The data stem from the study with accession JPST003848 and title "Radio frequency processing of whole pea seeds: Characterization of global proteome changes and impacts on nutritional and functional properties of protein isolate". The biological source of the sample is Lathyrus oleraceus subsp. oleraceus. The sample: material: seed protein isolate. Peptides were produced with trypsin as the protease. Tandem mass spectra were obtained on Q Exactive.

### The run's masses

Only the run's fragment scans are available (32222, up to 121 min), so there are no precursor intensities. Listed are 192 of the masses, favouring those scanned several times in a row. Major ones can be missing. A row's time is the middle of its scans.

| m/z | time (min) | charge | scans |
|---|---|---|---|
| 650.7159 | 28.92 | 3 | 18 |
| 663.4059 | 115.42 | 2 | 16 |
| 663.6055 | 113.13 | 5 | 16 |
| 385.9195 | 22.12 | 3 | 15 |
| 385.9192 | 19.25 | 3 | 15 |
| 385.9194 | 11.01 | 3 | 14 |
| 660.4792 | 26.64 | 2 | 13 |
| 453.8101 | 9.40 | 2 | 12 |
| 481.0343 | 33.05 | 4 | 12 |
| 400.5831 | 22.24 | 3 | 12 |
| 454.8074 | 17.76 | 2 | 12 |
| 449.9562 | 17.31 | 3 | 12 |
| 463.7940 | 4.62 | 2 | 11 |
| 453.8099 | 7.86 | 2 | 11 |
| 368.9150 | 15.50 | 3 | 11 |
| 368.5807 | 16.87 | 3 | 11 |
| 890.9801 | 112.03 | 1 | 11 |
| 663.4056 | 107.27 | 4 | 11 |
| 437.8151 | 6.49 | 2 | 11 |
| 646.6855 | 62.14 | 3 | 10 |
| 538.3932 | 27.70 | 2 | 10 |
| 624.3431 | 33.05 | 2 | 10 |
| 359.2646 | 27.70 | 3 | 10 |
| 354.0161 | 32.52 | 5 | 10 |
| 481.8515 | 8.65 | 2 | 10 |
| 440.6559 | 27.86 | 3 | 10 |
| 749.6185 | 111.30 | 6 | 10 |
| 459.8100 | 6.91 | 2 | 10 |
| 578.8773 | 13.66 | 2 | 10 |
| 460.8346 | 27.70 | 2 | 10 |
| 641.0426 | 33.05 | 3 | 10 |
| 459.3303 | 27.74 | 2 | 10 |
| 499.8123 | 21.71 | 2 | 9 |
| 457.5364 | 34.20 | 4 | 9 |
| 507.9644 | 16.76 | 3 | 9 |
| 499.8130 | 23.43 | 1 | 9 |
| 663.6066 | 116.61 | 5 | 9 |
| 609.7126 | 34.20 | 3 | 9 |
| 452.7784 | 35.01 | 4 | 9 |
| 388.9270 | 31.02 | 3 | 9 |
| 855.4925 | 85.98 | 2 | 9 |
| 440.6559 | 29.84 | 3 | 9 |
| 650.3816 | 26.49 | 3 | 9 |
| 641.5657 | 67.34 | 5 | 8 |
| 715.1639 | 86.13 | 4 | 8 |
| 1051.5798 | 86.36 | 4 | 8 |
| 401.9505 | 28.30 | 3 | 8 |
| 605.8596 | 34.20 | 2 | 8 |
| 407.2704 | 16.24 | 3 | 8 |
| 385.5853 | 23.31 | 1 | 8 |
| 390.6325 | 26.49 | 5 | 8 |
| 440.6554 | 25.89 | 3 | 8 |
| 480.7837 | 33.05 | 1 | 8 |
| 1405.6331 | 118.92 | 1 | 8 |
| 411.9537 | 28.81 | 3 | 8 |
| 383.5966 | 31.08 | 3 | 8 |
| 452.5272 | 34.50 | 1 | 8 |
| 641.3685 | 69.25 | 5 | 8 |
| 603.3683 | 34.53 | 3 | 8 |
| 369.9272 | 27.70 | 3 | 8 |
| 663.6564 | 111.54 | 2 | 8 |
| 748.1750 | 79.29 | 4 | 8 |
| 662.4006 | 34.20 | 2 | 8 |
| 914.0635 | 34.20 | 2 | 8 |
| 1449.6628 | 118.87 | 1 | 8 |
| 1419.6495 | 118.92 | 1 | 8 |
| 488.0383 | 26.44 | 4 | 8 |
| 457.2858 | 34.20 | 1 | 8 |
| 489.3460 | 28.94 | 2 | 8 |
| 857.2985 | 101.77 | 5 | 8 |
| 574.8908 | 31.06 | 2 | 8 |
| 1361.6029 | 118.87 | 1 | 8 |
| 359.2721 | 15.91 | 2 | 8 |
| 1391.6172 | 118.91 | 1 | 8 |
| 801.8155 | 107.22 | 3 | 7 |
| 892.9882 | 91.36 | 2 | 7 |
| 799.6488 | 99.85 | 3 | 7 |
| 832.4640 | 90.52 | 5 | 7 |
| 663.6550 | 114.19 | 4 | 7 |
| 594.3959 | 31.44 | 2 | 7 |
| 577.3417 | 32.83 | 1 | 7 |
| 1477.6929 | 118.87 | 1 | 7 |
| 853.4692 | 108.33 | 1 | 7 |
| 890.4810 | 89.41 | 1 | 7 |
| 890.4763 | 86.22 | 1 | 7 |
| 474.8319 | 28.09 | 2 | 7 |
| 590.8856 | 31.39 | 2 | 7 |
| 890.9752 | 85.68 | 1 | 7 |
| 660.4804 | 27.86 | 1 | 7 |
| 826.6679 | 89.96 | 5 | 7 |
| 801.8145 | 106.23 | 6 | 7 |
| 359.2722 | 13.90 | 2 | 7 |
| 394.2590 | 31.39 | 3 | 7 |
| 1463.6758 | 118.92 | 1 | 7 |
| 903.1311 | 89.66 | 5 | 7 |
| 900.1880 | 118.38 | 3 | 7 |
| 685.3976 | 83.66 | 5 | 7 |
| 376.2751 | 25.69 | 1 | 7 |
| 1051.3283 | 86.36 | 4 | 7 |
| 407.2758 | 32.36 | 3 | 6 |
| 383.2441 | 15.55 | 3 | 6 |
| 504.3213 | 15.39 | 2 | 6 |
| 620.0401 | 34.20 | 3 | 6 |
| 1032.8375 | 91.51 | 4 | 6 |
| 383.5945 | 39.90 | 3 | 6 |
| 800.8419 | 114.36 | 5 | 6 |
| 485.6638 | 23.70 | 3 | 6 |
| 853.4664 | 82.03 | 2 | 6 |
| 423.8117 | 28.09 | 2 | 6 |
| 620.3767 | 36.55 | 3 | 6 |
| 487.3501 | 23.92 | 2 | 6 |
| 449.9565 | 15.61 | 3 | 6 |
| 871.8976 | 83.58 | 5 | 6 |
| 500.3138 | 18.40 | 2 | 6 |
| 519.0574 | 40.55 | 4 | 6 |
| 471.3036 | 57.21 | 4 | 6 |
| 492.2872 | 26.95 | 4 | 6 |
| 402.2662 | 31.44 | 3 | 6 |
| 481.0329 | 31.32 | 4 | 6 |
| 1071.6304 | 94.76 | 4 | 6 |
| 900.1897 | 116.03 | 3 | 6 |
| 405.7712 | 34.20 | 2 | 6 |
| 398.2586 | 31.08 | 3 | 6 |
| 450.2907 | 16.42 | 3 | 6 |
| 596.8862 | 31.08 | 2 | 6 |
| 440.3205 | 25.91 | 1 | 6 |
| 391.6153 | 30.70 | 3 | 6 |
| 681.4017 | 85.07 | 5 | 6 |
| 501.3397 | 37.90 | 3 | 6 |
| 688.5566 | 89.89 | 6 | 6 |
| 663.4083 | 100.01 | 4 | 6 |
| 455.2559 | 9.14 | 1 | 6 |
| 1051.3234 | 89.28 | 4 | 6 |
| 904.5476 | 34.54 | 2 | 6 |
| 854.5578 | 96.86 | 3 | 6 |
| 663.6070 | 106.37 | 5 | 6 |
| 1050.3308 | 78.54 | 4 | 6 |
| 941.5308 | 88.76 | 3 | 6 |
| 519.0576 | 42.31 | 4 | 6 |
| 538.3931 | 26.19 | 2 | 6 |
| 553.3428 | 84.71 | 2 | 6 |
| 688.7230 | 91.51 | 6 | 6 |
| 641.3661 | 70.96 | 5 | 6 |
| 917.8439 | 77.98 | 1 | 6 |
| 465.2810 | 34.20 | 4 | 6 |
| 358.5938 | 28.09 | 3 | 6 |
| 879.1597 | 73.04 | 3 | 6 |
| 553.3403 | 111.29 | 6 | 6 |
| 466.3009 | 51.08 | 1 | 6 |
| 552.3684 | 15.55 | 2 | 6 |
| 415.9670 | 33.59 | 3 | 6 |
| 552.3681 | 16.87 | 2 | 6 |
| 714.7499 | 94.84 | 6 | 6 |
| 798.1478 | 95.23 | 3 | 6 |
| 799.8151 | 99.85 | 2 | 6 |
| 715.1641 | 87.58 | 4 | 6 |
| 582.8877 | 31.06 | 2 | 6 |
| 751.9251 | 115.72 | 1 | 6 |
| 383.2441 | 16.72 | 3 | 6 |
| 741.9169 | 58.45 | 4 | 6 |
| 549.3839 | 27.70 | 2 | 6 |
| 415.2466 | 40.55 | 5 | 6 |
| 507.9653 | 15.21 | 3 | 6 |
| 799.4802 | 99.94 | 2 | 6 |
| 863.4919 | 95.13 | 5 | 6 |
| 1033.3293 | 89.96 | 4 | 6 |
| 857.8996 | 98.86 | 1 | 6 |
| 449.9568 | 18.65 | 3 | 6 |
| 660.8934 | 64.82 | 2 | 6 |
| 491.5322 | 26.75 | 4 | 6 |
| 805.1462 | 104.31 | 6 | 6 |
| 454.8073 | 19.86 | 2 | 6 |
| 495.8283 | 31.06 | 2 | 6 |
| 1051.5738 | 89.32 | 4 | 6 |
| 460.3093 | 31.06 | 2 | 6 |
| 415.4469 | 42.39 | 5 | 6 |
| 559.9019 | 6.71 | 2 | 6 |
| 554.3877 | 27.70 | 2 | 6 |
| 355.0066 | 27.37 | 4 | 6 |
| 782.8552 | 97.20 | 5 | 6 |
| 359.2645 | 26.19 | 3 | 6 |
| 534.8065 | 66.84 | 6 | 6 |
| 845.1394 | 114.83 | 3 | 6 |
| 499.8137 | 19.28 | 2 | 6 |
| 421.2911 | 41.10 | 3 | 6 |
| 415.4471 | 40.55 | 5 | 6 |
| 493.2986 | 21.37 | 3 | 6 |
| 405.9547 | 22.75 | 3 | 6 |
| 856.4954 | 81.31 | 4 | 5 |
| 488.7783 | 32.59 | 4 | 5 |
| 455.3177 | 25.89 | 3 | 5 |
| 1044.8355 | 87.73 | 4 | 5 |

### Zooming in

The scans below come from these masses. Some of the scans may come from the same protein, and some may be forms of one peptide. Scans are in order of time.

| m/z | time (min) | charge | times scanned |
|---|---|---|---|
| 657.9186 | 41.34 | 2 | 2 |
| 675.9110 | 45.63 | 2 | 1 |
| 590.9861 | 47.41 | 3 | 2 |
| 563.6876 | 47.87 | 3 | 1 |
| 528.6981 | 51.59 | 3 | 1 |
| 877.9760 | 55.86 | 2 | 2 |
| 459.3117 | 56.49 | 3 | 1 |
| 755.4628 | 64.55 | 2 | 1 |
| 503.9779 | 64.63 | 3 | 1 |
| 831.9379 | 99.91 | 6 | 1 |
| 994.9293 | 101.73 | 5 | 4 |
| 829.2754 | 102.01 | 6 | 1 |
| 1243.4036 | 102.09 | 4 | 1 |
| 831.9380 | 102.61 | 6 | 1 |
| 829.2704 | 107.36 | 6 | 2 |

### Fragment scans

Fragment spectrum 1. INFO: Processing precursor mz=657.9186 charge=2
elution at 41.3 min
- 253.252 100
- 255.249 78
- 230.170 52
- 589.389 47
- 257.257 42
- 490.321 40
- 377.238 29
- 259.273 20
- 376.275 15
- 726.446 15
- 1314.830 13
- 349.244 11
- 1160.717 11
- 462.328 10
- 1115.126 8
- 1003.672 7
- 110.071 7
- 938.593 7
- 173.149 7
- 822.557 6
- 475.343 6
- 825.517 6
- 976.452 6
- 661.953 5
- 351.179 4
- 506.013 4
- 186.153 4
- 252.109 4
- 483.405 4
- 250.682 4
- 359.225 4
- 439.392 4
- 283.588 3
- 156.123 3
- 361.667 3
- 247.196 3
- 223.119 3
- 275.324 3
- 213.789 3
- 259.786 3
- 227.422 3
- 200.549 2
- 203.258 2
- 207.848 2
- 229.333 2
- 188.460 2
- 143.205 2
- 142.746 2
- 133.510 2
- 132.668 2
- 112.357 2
Possible sequences: {"(tmt)-FLVHNVK(tmt)": 0.99}
Fragment ions: 376.275 is y1 | 475.343 is y2 | 825.517 is y5 | 938.593 is y6 | 377.238 is b1 | 490.321 is b2 | 589.389 is b3 | 726.446 is b4 | 349.244 is a1 | 462.328 is a2 | 1314.830 is precursor | 351.179 is int(VHN) | 110.071 is H immonium | 230.170 is intact tag

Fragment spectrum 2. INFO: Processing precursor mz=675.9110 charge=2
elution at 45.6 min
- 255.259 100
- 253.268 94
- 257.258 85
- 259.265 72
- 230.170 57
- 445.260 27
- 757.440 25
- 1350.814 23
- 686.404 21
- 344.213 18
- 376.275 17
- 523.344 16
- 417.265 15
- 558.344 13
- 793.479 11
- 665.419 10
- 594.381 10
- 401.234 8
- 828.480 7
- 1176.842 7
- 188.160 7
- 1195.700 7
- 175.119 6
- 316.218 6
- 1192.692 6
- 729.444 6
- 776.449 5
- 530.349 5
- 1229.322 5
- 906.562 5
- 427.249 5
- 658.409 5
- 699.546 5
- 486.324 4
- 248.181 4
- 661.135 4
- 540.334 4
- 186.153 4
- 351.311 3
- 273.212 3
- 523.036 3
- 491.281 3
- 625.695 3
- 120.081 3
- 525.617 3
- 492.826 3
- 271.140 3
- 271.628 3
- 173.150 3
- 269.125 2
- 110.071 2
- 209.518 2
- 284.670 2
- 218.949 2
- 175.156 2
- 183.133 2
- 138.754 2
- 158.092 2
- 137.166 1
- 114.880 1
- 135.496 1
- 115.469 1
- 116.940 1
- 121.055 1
Possible sequences: {"(tmt)-NTIQAAFK(tmt)": 0.99}
Fragment ions: 376.275 is y1 | 523.344 is y2 | 594.381 is y3 | 665.419 is y4 | 793.479 is y5 | 906.562 is y6 | 344.213 is b1 | 445.260 is b2 | 558.344 is b3 | 686.404 is b4 | 757.440 is b5 | 828.480 is b6 | 776.449 is y5-17 | 427.249 is b2-18 | 540.334 is b3-18 | 316.218 is a1 | 417.265 is a2 | 530.349 is a3 | 658.409 is a4 | 729.444 is a5 | 1350.814 is precursor | 271.140 is int(QAA) | 120.081 is F immonium | 230.170 is intact tag

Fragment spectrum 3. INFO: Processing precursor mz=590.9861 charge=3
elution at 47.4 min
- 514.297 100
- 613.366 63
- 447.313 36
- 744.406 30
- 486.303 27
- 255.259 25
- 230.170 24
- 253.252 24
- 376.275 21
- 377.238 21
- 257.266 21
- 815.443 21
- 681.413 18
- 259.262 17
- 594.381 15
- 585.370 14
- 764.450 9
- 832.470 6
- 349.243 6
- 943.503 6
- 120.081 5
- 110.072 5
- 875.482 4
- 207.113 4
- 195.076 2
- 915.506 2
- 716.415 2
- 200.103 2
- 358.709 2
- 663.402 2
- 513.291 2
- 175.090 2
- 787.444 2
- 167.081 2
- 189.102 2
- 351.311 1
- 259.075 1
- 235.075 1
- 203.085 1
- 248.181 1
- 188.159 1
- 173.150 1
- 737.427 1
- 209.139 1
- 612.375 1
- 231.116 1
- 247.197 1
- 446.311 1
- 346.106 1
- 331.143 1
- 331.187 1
Possible sequences: {"(tmt)-FHVMAQM(ox)SFAK(tmt)": 0.99}
Fragment ions: 376.275 is y1 | 447.313 is y2 | 594.381 is y3 | 681.413 is y4 | 377.238 is b1 | 514.297 is b2 | 613.366 is b3 | 744.406 is b4 | 815.443 is b5 | 943.503 is b6 | 663.402 is y4-18 | 764.450 is y5-64 | 349.243 is a1 | 486.303 is a2 | 585.370 is a3 | 716.415 is a4 | 787.444 is a5 | 915.506 is a6 | 175.090 is int(MA-28) | 200.103 is int(AQ) | 203.085 is int(MA) | 231.116 is int(VM) | 235.075 is int(M(ox)S) | 331.143 is int(MAQ) | 110.072 is H immonium | 120.081 is F immonium | 230.170 is intact tag

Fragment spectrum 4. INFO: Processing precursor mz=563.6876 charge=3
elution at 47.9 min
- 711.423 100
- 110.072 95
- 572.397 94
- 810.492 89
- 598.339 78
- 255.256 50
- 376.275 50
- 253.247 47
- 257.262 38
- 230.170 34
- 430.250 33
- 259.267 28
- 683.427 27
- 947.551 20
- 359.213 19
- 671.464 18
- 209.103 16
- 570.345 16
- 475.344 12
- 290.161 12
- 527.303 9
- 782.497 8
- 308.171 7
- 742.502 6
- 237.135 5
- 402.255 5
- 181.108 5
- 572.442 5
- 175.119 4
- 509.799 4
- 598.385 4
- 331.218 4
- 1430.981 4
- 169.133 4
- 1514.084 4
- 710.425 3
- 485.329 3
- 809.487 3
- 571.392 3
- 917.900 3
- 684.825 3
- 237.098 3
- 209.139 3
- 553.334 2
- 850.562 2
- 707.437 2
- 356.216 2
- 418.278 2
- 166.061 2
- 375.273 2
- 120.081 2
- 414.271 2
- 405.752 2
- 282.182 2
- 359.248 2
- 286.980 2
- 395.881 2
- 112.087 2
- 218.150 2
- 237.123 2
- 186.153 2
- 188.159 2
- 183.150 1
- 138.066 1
Possible sequences: {"(tmt)-EAPAIVHAVPVK(tmt)": 0.99}
Fragment ions: 376.275 is y1 | 475.344 is y2 | 572.397 is y3 | 671.464 is y4 | 742.502 is y5 | 359.213 is b1 | 430.250 is b2 | 527.303 is b3 | 598.339 is b4 | 711.423 is b5 | 810.492 is b6 | 947.551 is b7 | 509.799 is b8^2+ | 359.248 is y1-17 | 331.218 is a1 | 402.255 is a2 | 570.345 is a4 | 683.427 is a5 | 782.497 is a6 | 181.108 is int(HA-28) | 209.103 is int(HA) | 209.139 is int(VH-28) | 237.135 is int(VH) | 282.182 is int(PAI) | 308.171 is int(VHA) | 110.072 is H immonium | 230.170 is intact tag

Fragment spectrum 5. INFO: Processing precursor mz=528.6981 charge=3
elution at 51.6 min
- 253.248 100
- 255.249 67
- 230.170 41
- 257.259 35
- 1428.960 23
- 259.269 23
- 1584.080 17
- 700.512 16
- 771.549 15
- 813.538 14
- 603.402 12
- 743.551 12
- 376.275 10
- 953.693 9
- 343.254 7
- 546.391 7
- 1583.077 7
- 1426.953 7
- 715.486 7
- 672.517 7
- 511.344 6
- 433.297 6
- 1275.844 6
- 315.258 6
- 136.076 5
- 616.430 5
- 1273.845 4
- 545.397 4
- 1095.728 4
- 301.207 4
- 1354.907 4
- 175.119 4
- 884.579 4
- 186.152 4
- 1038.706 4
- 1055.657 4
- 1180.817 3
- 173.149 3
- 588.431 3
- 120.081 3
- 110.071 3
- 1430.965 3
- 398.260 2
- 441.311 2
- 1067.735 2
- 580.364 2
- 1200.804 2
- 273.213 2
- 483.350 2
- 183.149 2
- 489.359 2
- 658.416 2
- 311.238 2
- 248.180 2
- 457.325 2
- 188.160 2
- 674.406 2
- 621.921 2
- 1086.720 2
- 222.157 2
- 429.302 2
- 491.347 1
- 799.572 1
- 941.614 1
Possible sequences: {"(tmt)-LK(tmt)APLGGLK(tmt)": 0.99}
Fragment ions: 376.275 is y1 | 489.359 is y2 | 603.402 is y4 | 813.538 is y6 | 884.579 is y7 | 343.254 is b1 | 700.512 is b2 | 771.549 is b3 | 491.347 is b5^2+ | 1038.706 is b6 | 1095.728 is b7 | 511.344 is b6-17^2+ | 315.258 is a1 | 672.517 is a2 | 743.551 is a3 | 1067.735 is a7 | 1584.080 is precursor | 230.170 is intact tag

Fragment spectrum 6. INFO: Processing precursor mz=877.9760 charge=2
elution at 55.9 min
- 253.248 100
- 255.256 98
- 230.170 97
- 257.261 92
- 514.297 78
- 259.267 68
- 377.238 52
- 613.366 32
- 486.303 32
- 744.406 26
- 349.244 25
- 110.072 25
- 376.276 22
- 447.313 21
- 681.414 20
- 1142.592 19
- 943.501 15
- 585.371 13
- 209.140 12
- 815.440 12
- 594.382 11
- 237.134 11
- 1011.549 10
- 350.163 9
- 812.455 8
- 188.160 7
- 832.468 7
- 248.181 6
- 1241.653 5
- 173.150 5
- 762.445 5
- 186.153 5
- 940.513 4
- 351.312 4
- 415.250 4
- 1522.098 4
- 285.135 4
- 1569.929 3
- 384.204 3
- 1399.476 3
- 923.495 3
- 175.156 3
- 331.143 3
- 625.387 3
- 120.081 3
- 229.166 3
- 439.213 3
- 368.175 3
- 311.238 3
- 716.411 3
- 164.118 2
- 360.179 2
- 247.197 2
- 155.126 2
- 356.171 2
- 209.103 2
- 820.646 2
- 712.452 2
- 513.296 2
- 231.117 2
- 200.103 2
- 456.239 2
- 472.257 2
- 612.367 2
Against scan 3, this peptide measures about 16.00 Da lighter. Recurring here: scan 3's b3, b4, b5, b6, y1, y2, y3 and y4.
Possible sequences: {"(tmt)-FHVMAQMSFAK(tmt)": 0.99}
Fragment ions: 376.276 is y1 | 447.313 is y2 | 594.382 is y3 | 681.414 is y4 | 812.455 is y5 | 940.513 is y6 | 1011.549 is y7 | 1142.592 is y8 | 1241.653 is y9 | 377.238 is b1 | 514.297 is b2 | 613.366 is b3 | 744.406 is b4 | 815.440 is b5 | 943.501 is b6 | 472.257 is b6^2+ | 349.244 is a1 | 486.303 is a2 | 585.371 is a3 | 716.411 is a4 | 200.103 is int(AQ) | 209.140 is int(HV-28) | 231.117 is int(VM) | 237.134 is int(HV) | 331.143 is int(MAQ) | 368.175 is int(HVM) | 439.213 is int(HVMA) | 110.072 is H immonium | 120.081 is F immonium | 230.170 is intact tag

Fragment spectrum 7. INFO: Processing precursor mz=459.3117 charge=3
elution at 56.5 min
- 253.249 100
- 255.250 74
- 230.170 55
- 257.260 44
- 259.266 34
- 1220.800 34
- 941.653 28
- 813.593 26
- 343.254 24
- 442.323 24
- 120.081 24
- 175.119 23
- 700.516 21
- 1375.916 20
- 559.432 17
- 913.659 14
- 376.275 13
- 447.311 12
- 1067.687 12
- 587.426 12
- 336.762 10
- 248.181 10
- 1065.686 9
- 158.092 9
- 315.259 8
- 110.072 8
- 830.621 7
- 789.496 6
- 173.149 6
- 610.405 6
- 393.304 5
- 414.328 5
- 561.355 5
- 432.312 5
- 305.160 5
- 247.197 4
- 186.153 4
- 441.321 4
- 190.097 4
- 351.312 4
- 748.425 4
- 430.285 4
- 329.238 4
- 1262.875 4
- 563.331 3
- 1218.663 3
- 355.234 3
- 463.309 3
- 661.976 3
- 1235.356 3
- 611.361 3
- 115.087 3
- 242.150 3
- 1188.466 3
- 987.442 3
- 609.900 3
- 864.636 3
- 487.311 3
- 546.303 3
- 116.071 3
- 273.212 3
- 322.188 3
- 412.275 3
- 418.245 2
Possible sequences: {"(tmt)-K(tmt)ILQLFR": 0.98}
Fragment ions: 175.119 is y1 | 322.188 is y2 | 563.331 is y4 | 789.496 is y6 | 587.426 is b1 | 700.516 is b2 | 813.593 is b3 | 941.653 is b4 | 158.092 is y1-17 | 305.160 is y2-17 | 418.245 is y3-17 | 546.303 is y4-17 | 559.432 is a1 | 913.659 is a4 | 1375.916 is precursor | 355.234 is int(ILQ) | 120.081 is F immonium | 230.170 is intact tag

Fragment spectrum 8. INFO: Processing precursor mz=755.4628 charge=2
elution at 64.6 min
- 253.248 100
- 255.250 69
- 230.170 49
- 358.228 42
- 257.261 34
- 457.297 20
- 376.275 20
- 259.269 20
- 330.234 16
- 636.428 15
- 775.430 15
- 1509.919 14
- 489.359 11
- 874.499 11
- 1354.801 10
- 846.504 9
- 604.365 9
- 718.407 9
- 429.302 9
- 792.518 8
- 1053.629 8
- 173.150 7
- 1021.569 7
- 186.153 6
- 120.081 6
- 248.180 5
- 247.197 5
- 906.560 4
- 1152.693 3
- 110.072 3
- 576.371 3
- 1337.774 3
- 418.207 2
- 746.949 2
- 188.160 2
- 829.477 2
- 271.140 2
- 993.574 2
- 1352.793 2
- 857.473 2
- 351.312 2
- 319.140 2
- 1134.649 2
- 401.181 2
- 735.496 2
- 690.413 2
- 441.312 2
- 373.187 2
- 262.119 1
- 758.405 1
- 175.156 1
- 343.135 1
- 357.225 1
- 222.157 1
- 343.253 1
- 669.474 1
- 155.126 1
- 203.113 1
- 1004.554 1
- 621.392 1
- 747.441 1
Possible sequences: {"(tmt)-QVFNGVFLK(tmt)": 0.99}
Fragment ions: 376.275 is y1 | 489.359 is y2 | 636.428 is y3 | 735.496 is y4 | 792.518 is y5 | 906.560 is y6 | 1053.629 is y7 | 1152.693 is y8 | 358.228 is b1 | 457.297 is b2 | 604.365 is b3 | 718.407 is b4 | 775.430 is b5 | 874.499 is b6 | 1021.569 is b7 | 1134.649 is b8 | 758.405 is b5-17 | 857.473 is b6-17 | 330.234 is a1 | 429.302 is a2 | 576.371 is a3 | 690.413 is a4 | 846.504 is a6 | 993.574 is a7 | 746.949 is precursor-17^2+ | 1509.919 is precursor | 271.140 is int(NGV) | 319.140 is int(FNG) | 418.207 is int(VFNG) | 120.081 is F immonium | 230.170 is intact tag

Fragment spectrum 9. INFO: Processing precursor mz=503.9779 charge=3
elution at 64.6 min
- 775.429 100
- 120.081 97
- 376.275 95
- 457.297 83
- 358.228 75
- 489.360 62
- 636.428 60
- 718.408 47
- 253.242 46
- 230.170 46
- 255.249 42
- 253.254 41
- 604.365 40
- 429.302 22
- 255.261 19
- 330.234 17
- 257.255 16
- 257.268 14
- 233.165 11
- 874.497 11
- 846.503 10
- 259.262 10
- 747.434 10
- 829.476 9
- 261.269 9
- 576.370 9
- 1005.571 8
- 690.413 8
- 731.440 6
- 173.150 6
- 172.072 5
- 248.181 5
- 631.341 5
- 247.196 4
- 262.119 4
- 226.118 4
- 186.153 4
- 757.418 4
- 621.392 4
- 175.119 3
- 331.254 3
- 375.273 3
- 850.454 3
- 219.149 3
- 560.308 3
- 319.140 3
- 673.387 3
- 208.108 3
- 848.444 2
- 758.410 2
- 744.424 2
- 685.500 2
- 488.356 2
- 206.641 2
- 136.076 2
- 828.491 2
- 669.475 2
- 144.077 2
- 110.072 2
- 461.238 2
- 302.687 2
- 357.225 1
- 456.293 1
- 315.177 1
Same neutral mass as scan 8, at another charge and at about the same time. Recurring here: scan 8's b2, b3, b4, b5, b6, y1, y2 and y3.
Possible sequences: {"(tmt)-QVFNGVFLK(tmt)": 0.99}
Fragment ions: 376.275 is y1 | 489.360 is y2 | 636.428 is y3 | 358.228 is b1 | 457.297 is b2 | 604.365 is b3 | 718.408 is b4 | 775.429 is b5 | 874.497 is b6 | 757.418 is b5-18 | 758.410 is b5-17 | 330.234 is a1 | 429.302 is a2 | 576.370 is a3 | 690.413 is a4 | 747.434 is a5 | 846.503 is a6 | 144.077 is int(NG-28) | 172.072 is int(NG) | 262.119 is int(FN) | 319.140 is int(FNG) | 120.081 is F immonium | 230.170 is intact tag

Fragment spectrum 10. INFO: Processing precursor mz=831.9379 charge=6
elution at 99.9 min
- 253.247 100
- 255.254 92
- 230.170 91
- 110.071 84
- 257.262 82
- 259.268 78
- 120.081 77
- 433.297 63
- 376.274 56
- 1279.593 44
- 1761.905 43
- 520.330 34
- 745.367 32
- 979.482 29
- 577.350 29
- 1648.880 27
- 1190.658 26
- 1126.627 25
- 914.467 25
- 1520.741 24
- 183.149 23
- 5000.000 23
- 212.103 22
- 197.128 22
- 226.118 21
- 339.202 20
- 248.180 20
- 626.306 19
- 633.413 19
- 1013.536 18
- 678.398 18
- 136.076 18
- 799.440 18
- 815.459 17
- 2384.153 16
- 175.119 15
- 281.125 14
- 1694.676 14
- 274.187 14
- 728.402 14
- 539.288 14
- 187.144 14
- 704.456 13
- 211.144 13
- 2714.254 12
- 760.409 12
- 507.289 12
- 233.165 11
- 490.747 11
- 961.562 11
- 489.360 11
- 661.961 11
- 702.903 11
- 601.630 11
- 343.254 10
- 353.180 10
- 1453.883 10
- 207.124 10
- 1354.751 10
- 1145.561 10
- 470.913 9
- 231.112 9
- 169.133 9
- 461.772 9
Possible sequences: {"(tmt)-DGQNTPHYHLQFFTLEPNSVFLPVLLHAAM(ox)VFYVHTGSGK(tmt)": 0.90}
Fragment ions: 376.274 is y1 | 433.297 is y2 | 520.330 is y3 | 577.350 is y4 | 678.398 is y5 | 815.459 is y6 | 745.367 is b5 | 979.482 is b7 | 1279.593 is b9 | 1520.741 is b11 | 626.306 is b4-18 | 110.071 is H immonium | 120.081 is F immonium | 136.076 is Y immonium | 230.170 is intact tag

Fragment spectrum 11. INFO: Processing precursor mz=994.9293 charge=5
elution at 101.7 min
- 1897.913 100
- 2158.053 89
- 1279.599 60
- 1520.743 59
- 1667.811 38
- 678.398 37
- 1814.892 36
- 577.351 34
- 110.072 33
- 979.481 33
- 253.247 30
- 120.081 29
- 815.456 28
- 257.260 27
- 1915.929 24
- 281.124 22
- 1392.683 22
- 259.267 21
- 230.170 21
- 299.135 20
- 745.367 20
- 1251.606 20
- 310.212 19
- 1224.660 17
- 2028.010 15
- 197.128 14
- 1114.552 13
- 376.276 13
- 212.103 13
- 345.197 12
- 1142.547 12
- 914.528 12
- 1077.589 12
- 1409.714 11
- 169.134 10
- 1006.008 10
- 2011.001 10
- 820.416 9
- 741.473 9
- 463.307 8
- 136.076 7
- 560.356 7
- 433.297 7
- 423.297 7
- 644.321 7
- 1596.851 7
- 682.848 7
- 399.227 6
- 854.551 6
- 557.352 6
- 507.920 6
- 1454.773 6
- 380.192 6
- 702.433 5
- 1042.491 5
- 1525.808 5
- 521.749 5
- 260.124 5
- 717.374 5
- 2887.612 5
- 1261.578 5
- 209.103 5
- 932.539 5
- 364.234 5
Against scan 10, the neutral mass is about 15.97 Da lighter. Shared peaks include scan 10's b7, b9, b11, y1, y2, y4, y5 and y6.
Possible sequences: {"(tmt)-DGQNTPHYHLQFFTLEPNSVFLPVLLHAAMVFYVHTGSGK(tmt)": 0.99}
Fragment ions: 376.276 is y1 | 433.297 is y2 | 577.351 is y4 | 678.398 is y5 | 815.456 is y6 | 914.528 is y7 | 1077.589 is y8 | 1224.660 is y9 | 1454.773 is y11 | 1525.808 is y12 | 1596.851 is y13 | 345.197 is b1 | 644.321 is b4 | 745.367 is b5 | 979.481 is b7 | 1142.547 is b8 | 1279.599 is b9 | 1392.683 is b10 | 1520.743 is b11 | 1667.811 is b12 | 1814.892 is b13 | 1915.929 is b14 | 2158.053 is b16 | 399.227 is y6-18^2+ | 1261.578 is b9-18 | 1897.913 is b14-18 | 2011.001 is b15-18 | 1006.008 is b15-18^2+ | 717.374 is a5 | 1114.552 is a8 | 1251.606 is a9 | 169.134 is int(PV-28) | 197.128 is int(PV) | 209.103 is int(HA) | 212.103 is int(PN) | 281.124 is int(PNS-18) | 299.135 is int(PNS) | 310.212 is int(LPV) | 364.234 is int(LLH) | 423.297 is int(LPVL) | 560.356 is int(PVLLH) | 110.072 is H immonium | 120.081 is F immonium | 136.076 is Y immonium | 230.170 is intact tag

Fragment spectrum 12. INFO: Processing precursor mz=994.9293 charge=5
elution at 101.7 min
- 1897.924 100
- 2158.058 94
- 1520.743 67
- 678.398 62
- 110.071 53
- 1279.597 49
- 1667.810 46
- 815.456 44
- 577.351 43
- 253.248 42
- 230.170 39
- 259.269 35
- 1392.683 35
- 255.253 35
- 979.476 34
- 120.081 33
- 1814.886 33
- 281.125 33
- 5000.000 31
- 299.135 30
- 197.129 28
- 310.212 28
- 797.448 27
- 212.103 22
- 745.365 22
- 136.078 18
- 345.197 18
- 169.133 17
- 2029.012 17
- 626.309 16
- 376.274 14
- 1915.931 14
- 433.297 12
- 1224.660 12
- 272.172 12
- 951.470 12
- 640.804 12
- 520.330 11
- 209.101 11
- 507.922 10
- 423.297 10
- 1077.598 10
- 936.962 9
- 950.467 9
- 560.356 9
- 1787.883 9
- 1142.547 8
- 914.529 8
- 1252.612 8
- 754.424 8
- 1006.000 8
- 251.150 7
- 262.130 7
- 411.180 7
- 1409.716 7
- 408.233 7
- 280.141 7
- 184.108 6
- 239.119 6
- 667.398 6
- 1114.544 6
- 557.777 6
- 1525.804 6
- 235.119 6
Same precursor as scan 11 and at about the same time. Shared peaks include scan 11's y2, y4, y5, y6, y7, y8, y9 and y12.
Possible sequences: {"(tmt)-DGQNTPHYHLQFFTLEPNSVFLPVLLHAAMVFYVHTGSGK(tmt)": 0.99}
Fragment ions: 376.274 is y1 | 433.297 is y2 | 520.330 is y3 | 577.351 is y4 | 678.398 is y5 | 815.456 is y6 | 408.233 is y6^2+ | 914.529 is y7 | 1077.598 is y8 | 1224.660 is y9 | 1525.804 is y12 | 345.197 is b1 | 745.365 is b5 | 979.476 is b7 | 1142.547 is b8 | 1279.597 is b9 | 1392.683 is b10 | 1520.743 is b11 | 1667.810 is b12 | 1814.886 is b13 | 1915.931 is b14 | 2029.012 is b15 | 2158.058 is b16 | 797.448 is y6-18 | 626.309 is b4-18 | 1897.924 is b14-18 | 1006.000 is b15-18^2+ | 1114.544 is a8 | 169.133 is int(PV-28) | 184.108 is int(PN-28) | 197.129 is int(PV) | 209.101 is int(HA) | 212.103 is int(PN) | 235.119 is int(PH) | 251.150 is int(HL) | 280.141 is int(HAA) | 281.125 is int(PNS-18) | 299.135 is int(PNS) | 310.212 is int(LPV) | 411.180 is int(HAAM) | 423.297 is int(LPVL) | 560.356 is int(PVLLH) | 110.071 is H immonium | 120.081 is F immonium | 136.078 is Y immonium | 230.170 is intact tag

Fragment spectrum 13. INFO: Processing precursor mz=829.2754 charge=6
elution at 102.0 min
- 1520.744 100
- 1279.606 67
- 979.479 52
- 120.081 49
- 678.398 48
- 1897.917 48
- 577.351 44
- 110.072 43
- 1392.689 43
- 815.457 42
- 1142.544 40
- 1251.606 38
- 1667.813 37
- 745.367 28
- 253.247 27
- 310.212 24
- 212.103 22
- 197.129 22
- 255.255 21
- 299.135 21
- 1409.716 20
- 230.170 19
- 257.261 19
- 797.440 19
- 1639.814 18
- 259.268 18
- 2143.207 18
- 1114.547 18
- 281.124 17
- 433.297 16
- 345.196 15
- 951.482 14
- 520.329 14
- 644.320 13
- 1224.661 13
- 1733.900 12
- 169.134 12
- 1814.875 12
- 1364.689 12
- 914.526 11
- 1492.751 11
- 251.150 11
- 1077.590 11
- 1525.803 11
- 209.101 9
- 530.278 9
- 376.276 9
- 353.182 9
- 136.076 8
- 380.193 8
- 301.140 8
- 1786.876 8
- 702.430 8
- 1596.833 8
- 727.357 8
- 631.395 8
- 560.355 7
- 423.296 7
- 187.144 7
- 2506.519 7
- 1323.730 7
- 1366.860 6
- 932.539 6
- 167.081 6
The same neutral mass as scan 11, in a different charge state and at about the same time. Shared peaks include that scan's y4, y5, y6, y7, y8, y9, y12 and y13.
Possible sequences: {"(tmt)-DGQNTPHYHLQFFTLEPNSVFLPVLLHAAMVFYVHTGSGK(tmt)": 0.99}
Fragment ions: 376.276 is y1 | 433.297 is y2 | 520.329 is y3 | 577.351 is y4 | 678.398 is y5 | 815.457 is y6 | 914.526 is y7 | 1077.590 is y8 | 1224.661 is y9 | 1323.730 is y10 | 1525.803 is y12 | 1596.833 is y13 | 1733.900 is y14 | 345.196 is b1 | 530.278 is b3 | 644.320 is b4 | 745.367 is b5 | 979.479 is b7 | 1142.544 is b8 | 1279.606 is b9 | 1392.689 is b10 | 1520.744 is b11 | 1667.813 is b12 | 1814.875 is b13 | 797.440 is y6-18 | 727.357 is b5-18 | 1897.917 is b14-18 | 951.482 is a7 | 1114.547 is a8 | 1251.606 is a9 | 1364.689 is a10 | 1492.751 is a11 | 1639.814 is a12 | 1786.876 is a13 | 169.134 is int(PV-28) | 197.129 is int(PV) | 212.103 is int(PN) | 251.150 is int(HL) | 281.124 is int(PNS-18) | 299.135 is int(PNS) | 310.212 is int(LPV) | 423.296 is int(LPVL) | 560.355 is int(PVLLH) | 631.395 is int(PVLLHA) | 110.072 is H immonium | 120.081 is F immonium | 136.076 is Y immonium | 230.170 is intact tag

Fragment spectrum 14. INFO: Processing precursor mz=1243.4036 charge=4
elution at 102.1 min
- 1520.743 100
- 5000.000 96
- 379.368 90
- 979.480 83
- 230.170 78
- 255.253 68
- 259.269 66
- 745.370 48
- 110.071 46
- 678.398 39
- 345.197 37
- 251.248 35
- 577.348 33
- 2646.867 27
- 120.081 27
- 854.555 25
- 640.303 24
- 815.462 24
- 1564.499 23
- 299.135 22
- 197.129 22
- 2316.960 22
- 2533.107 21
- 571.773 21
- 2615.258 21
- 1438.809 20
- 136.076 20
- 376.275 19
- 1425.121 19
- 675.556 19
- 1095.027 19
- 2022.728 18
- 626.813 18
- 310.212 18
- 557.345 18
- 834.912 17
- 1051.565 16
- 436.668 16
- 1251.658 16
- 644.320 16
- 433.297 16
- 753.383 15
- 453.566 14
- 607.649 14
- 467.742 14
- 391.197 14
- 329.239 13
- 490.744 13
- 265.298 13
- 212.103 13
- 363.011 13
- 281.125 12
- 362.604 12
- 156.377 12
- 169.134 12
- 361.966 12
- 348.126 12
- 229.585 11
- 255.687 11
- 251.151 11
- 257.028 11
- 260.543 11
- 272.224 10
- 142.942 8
Same neutral mass as scan 13, in a different charge state and at about the same time. Recurring here: that scan's b5, b7, b11, y1, y2, y4, y5 and y6.
Possible sequences: {"(tmt)-DGQNTPHYHLQFFTLEPNSVFLPVLLHAAMVFYVHTGSGK(tmt)": 0.90}
Fragment ions: 376.275 is y1 | 433.297 is y2 | 577.348 is y4 | 678.398 is y5 | 815.462 is y6 | 345.197 is b1 | 644.320 is b4 | 745.370 is b5 | 979.480 is b7 | 571.773 is b8^2+ | 640.303 is b9^2+ | 1520.743 is b11 | 281.125 is int(PNS-18) | 299.135 is int(PNS) | 310.212 is int(LPV) | 110.071 is H immonium | 120.081 is F immonium | 136.076 is Y immonium | 230.170 is intact tag

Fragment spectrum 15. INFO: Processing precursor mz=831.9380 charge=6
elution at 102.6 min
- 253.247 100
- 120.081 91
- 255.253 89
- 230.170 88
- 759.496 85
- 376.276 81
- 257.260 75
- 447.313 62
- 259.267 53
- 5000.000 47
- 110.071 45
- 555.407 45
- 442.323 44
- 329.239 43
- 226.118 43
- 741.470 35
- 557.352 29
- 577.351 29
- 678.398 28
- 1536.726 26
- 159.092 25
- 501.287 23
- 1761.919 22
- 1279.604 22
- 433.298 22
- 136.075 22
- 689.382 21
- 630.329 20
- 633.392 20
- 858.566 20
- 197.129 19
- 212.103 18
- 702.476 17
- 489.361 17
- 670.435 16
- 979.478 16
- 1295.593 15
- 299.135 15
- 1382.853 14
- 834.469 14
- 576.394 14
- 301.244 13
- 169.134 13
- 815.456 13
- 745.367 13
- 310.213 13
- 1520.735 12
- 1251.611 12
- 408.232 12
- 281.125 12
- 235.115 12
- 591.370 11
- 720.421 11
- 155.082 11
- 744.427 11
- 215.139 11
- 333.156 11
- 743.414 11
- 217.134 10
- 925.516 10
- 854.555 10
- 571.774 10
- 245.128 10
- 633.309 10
Same precursor as scan 10, but 3 min later. Recurring here: scan 10's b7, b9, b11, y1, y2, y4, y5 and y6.
Possible sequences: {"(tmt)-DGQNTPHYHLQFFTLEPNSVFLPVLLHAAM(ox)VFYVHTGSGK(tmt)": 0.90}
Fragment ions: 376.276 is y1 | 433.298 is y2 | 577.351 is y4 | 678.398 is y5 | 815.456 is y6 | 408.232 is y6^2+ | 745.367 is b5 | 979.478 is b7 | 571.774 is b8^2+ | 1279.604 is b9 | 1520.735 is b11 | 1251.611 is a9 | 281.125 is int(PNS-18) | 299.135 is int(PNS) | 310.213 is int(LPV) | 110.071 is H immonium | 120.081 is F immonium | 136.075 is Y immonium | 230.170 is intact tag

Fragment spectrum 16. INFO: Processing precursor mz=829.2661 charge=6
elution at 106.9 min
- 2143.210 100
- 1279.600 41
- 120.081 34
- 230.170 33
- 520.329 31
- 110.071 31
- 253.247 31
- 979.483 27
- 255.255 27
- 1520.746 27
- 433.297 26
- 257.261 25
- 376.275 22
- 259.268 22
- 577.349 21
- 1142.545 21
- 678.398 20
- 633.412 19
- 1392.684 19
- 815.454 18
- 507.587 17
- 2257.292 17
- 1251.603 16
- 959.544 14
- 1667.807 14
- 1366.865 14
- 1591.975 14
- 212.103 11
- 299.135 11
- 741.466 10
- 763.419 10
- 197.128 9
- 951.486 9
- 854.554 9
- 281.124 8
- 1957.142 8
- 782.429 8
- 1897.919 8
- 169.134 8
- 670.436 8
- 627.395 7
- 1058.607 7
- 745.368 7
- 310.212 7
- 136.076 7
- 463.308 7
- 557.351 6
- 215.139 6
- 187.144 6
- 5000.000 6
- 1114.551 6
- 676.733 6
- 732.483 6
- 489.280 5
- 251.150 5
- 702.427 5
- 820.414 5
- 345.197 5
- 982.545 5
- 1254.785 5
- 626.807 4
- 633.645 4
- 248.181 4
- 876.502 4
The same neutral mass as scan 14, in a different charge state, but 5 min later. Recurring here: that scan's b5, b7, b11, y1, y2, y4, y5 and y6.
Possible sequences: {"(tmt)-DGQNTPHYHLQFFTLEPNSVFLPVLLHAAMVFYVHTGSGK(tmt)": 0.90}
Fragment ions: 376.275 is y1 | 433.297 is y2 | 520.329 is y3 | 577.349 is y4 | 678.398 is y5 | 815.454 is y6 | 345.197 is b1 | 745.368 is b5 | 979.483 is b7 | 1142.545 is b8 | 1279.600 is b9 | 1392.684 is b10 | 1520.746 is b11 | 507.587 is b11^3+ | 1667.807 is b12 | 1897.919 is b14-18 | 951.486 is a7 | 1114.551 is a8 | 1251.603 is a9 | 169.134 is int(PV-28) | 187.144 is int(TL-28) | 197.128 is int(PV) | 212.103 is int(PN) | 215.139 is int(TL) | 251.150 is int(HL) | 281.124 is int(PNS-18) | 299.135 is int(PNS) | 310.212 is int(LPV) | 110.071 is H immonium | 120.081 is F immonium | 136.076 is Y immonium | 230.170 is intact tag

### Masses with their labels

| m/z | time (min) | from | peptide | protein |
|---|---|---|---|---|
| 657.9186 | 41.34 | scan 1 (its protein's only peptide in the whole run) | (tmt)-FLVHNVK(tmt) | 60S ribosomal protein L32-1 (A0A9D4XZ51) (rests on one peptide) |
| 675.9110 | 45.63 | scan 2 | (tmt)-NTIQAAFK(tmt) | Cupin type-1 domain-containing protein (A0A9D5BCZ9) |
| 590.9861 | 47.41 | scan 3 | (tmt)-FHVMAQM(ox)SFAK(tmt) | Cupin type-1 domain-containing protein (A0A9D5BCZ9) |
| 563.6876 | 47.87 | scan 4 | (tmt)-EAPAIVHAVPVK(tmt) | Cupin type-1 domain-containing protein (A0A9D5BCZ9) |
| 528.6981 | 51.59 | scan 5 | (tmt)-LK(tmt)APLGGLK(tmt) | 60S ribosomal protein L7-4 (A0A9D4VZF6) |
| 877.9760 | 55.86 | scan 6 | (tmt)-FHVMAQMSFAK(tmt) | Cupin type-1 domain-containing protein (A0A9D5BCZ9) |
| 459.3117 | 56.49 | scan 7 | (tmt)-K(tmt)ILQLFR | 60S ribosomal protein L7-4 (A0A9D4VZF6) |
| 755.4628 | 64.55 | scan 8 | (tmt)-QVFNGVFLK(tmt) | 60S ribosomal protein L7-4 (A0A9D4VZF6) |
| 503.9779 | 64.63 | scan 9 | (tmt)-QVFNGVFLK(tmt) | 60S ribosomal protein L7-4 (A0A9D4VZF6) |
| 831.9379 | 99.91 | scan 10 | (tmt)-DGQNTPHYHLQFFTLEPNSVFLPVLLHAAM(ox)VFYVHTGSGK(tmt) | Cupin type-1 domain-containing protein (A0A9D5BCZ9) |
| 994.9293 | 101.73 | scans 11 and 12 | (tmt)-DGQNTPHYHLQFFTLEPNSVFLPVLLHAAMVFYVHTGSGK(tmt) | Cupin type-1 domain-containing protein (A0A9D5BCZ9) |
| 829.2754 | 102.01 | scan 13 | (tmt)-DGQNTPHYHLQFFTLEPNSVFLPVLLHAAMVFYVHTGSGK(tmt) | Cupin type-1 domain-containing protein (A0A9D5BCZ9) |
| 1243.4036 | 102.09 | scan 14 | (tmt)-DGQNTPHYHLQFFTLEPNSVFLPVLLHAAMVFYVHTGSGK(tmt) | Cupin type-1 domain-containing protein (A0A9D5BCZ9) |
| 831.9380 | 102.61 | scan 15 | (tmt)-DGQNTPHYHLQFFTLEPNSVFLPVLLHAAM(ox)VFYVHTGSGK(tmt) | Cupin type-1 domain-containing protein (A0A9D5BCZ9) |
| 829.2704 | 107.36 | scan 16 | (tmt)-DGQNTPHYHLQFFTLEPNSVFLPVLLHAAMVFYVHTGSGK(tmt) | Cupin type-1 domain-containing protein (A0A9D5BCZ9) |

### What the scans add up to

- Scans 2, 3, 4, 6, 10, 11, 12, 13, 14, 15 and 16: 4 peptides of Cupin type-1 domain-containing protein (KIW84_024656, A0A9D5BCZ9). These scans cover residues 70-109, 184-191, 205-216 and 341-351 of its 822 residues.
- Scans 5, 7, 8 and 9: 3 peptides of 60S ribosomal protein L7-4 (KIW84_076895, A0A9D4VZF6). These scans cover residues 102-108, 111-119 and 208-216 of its 243 residues.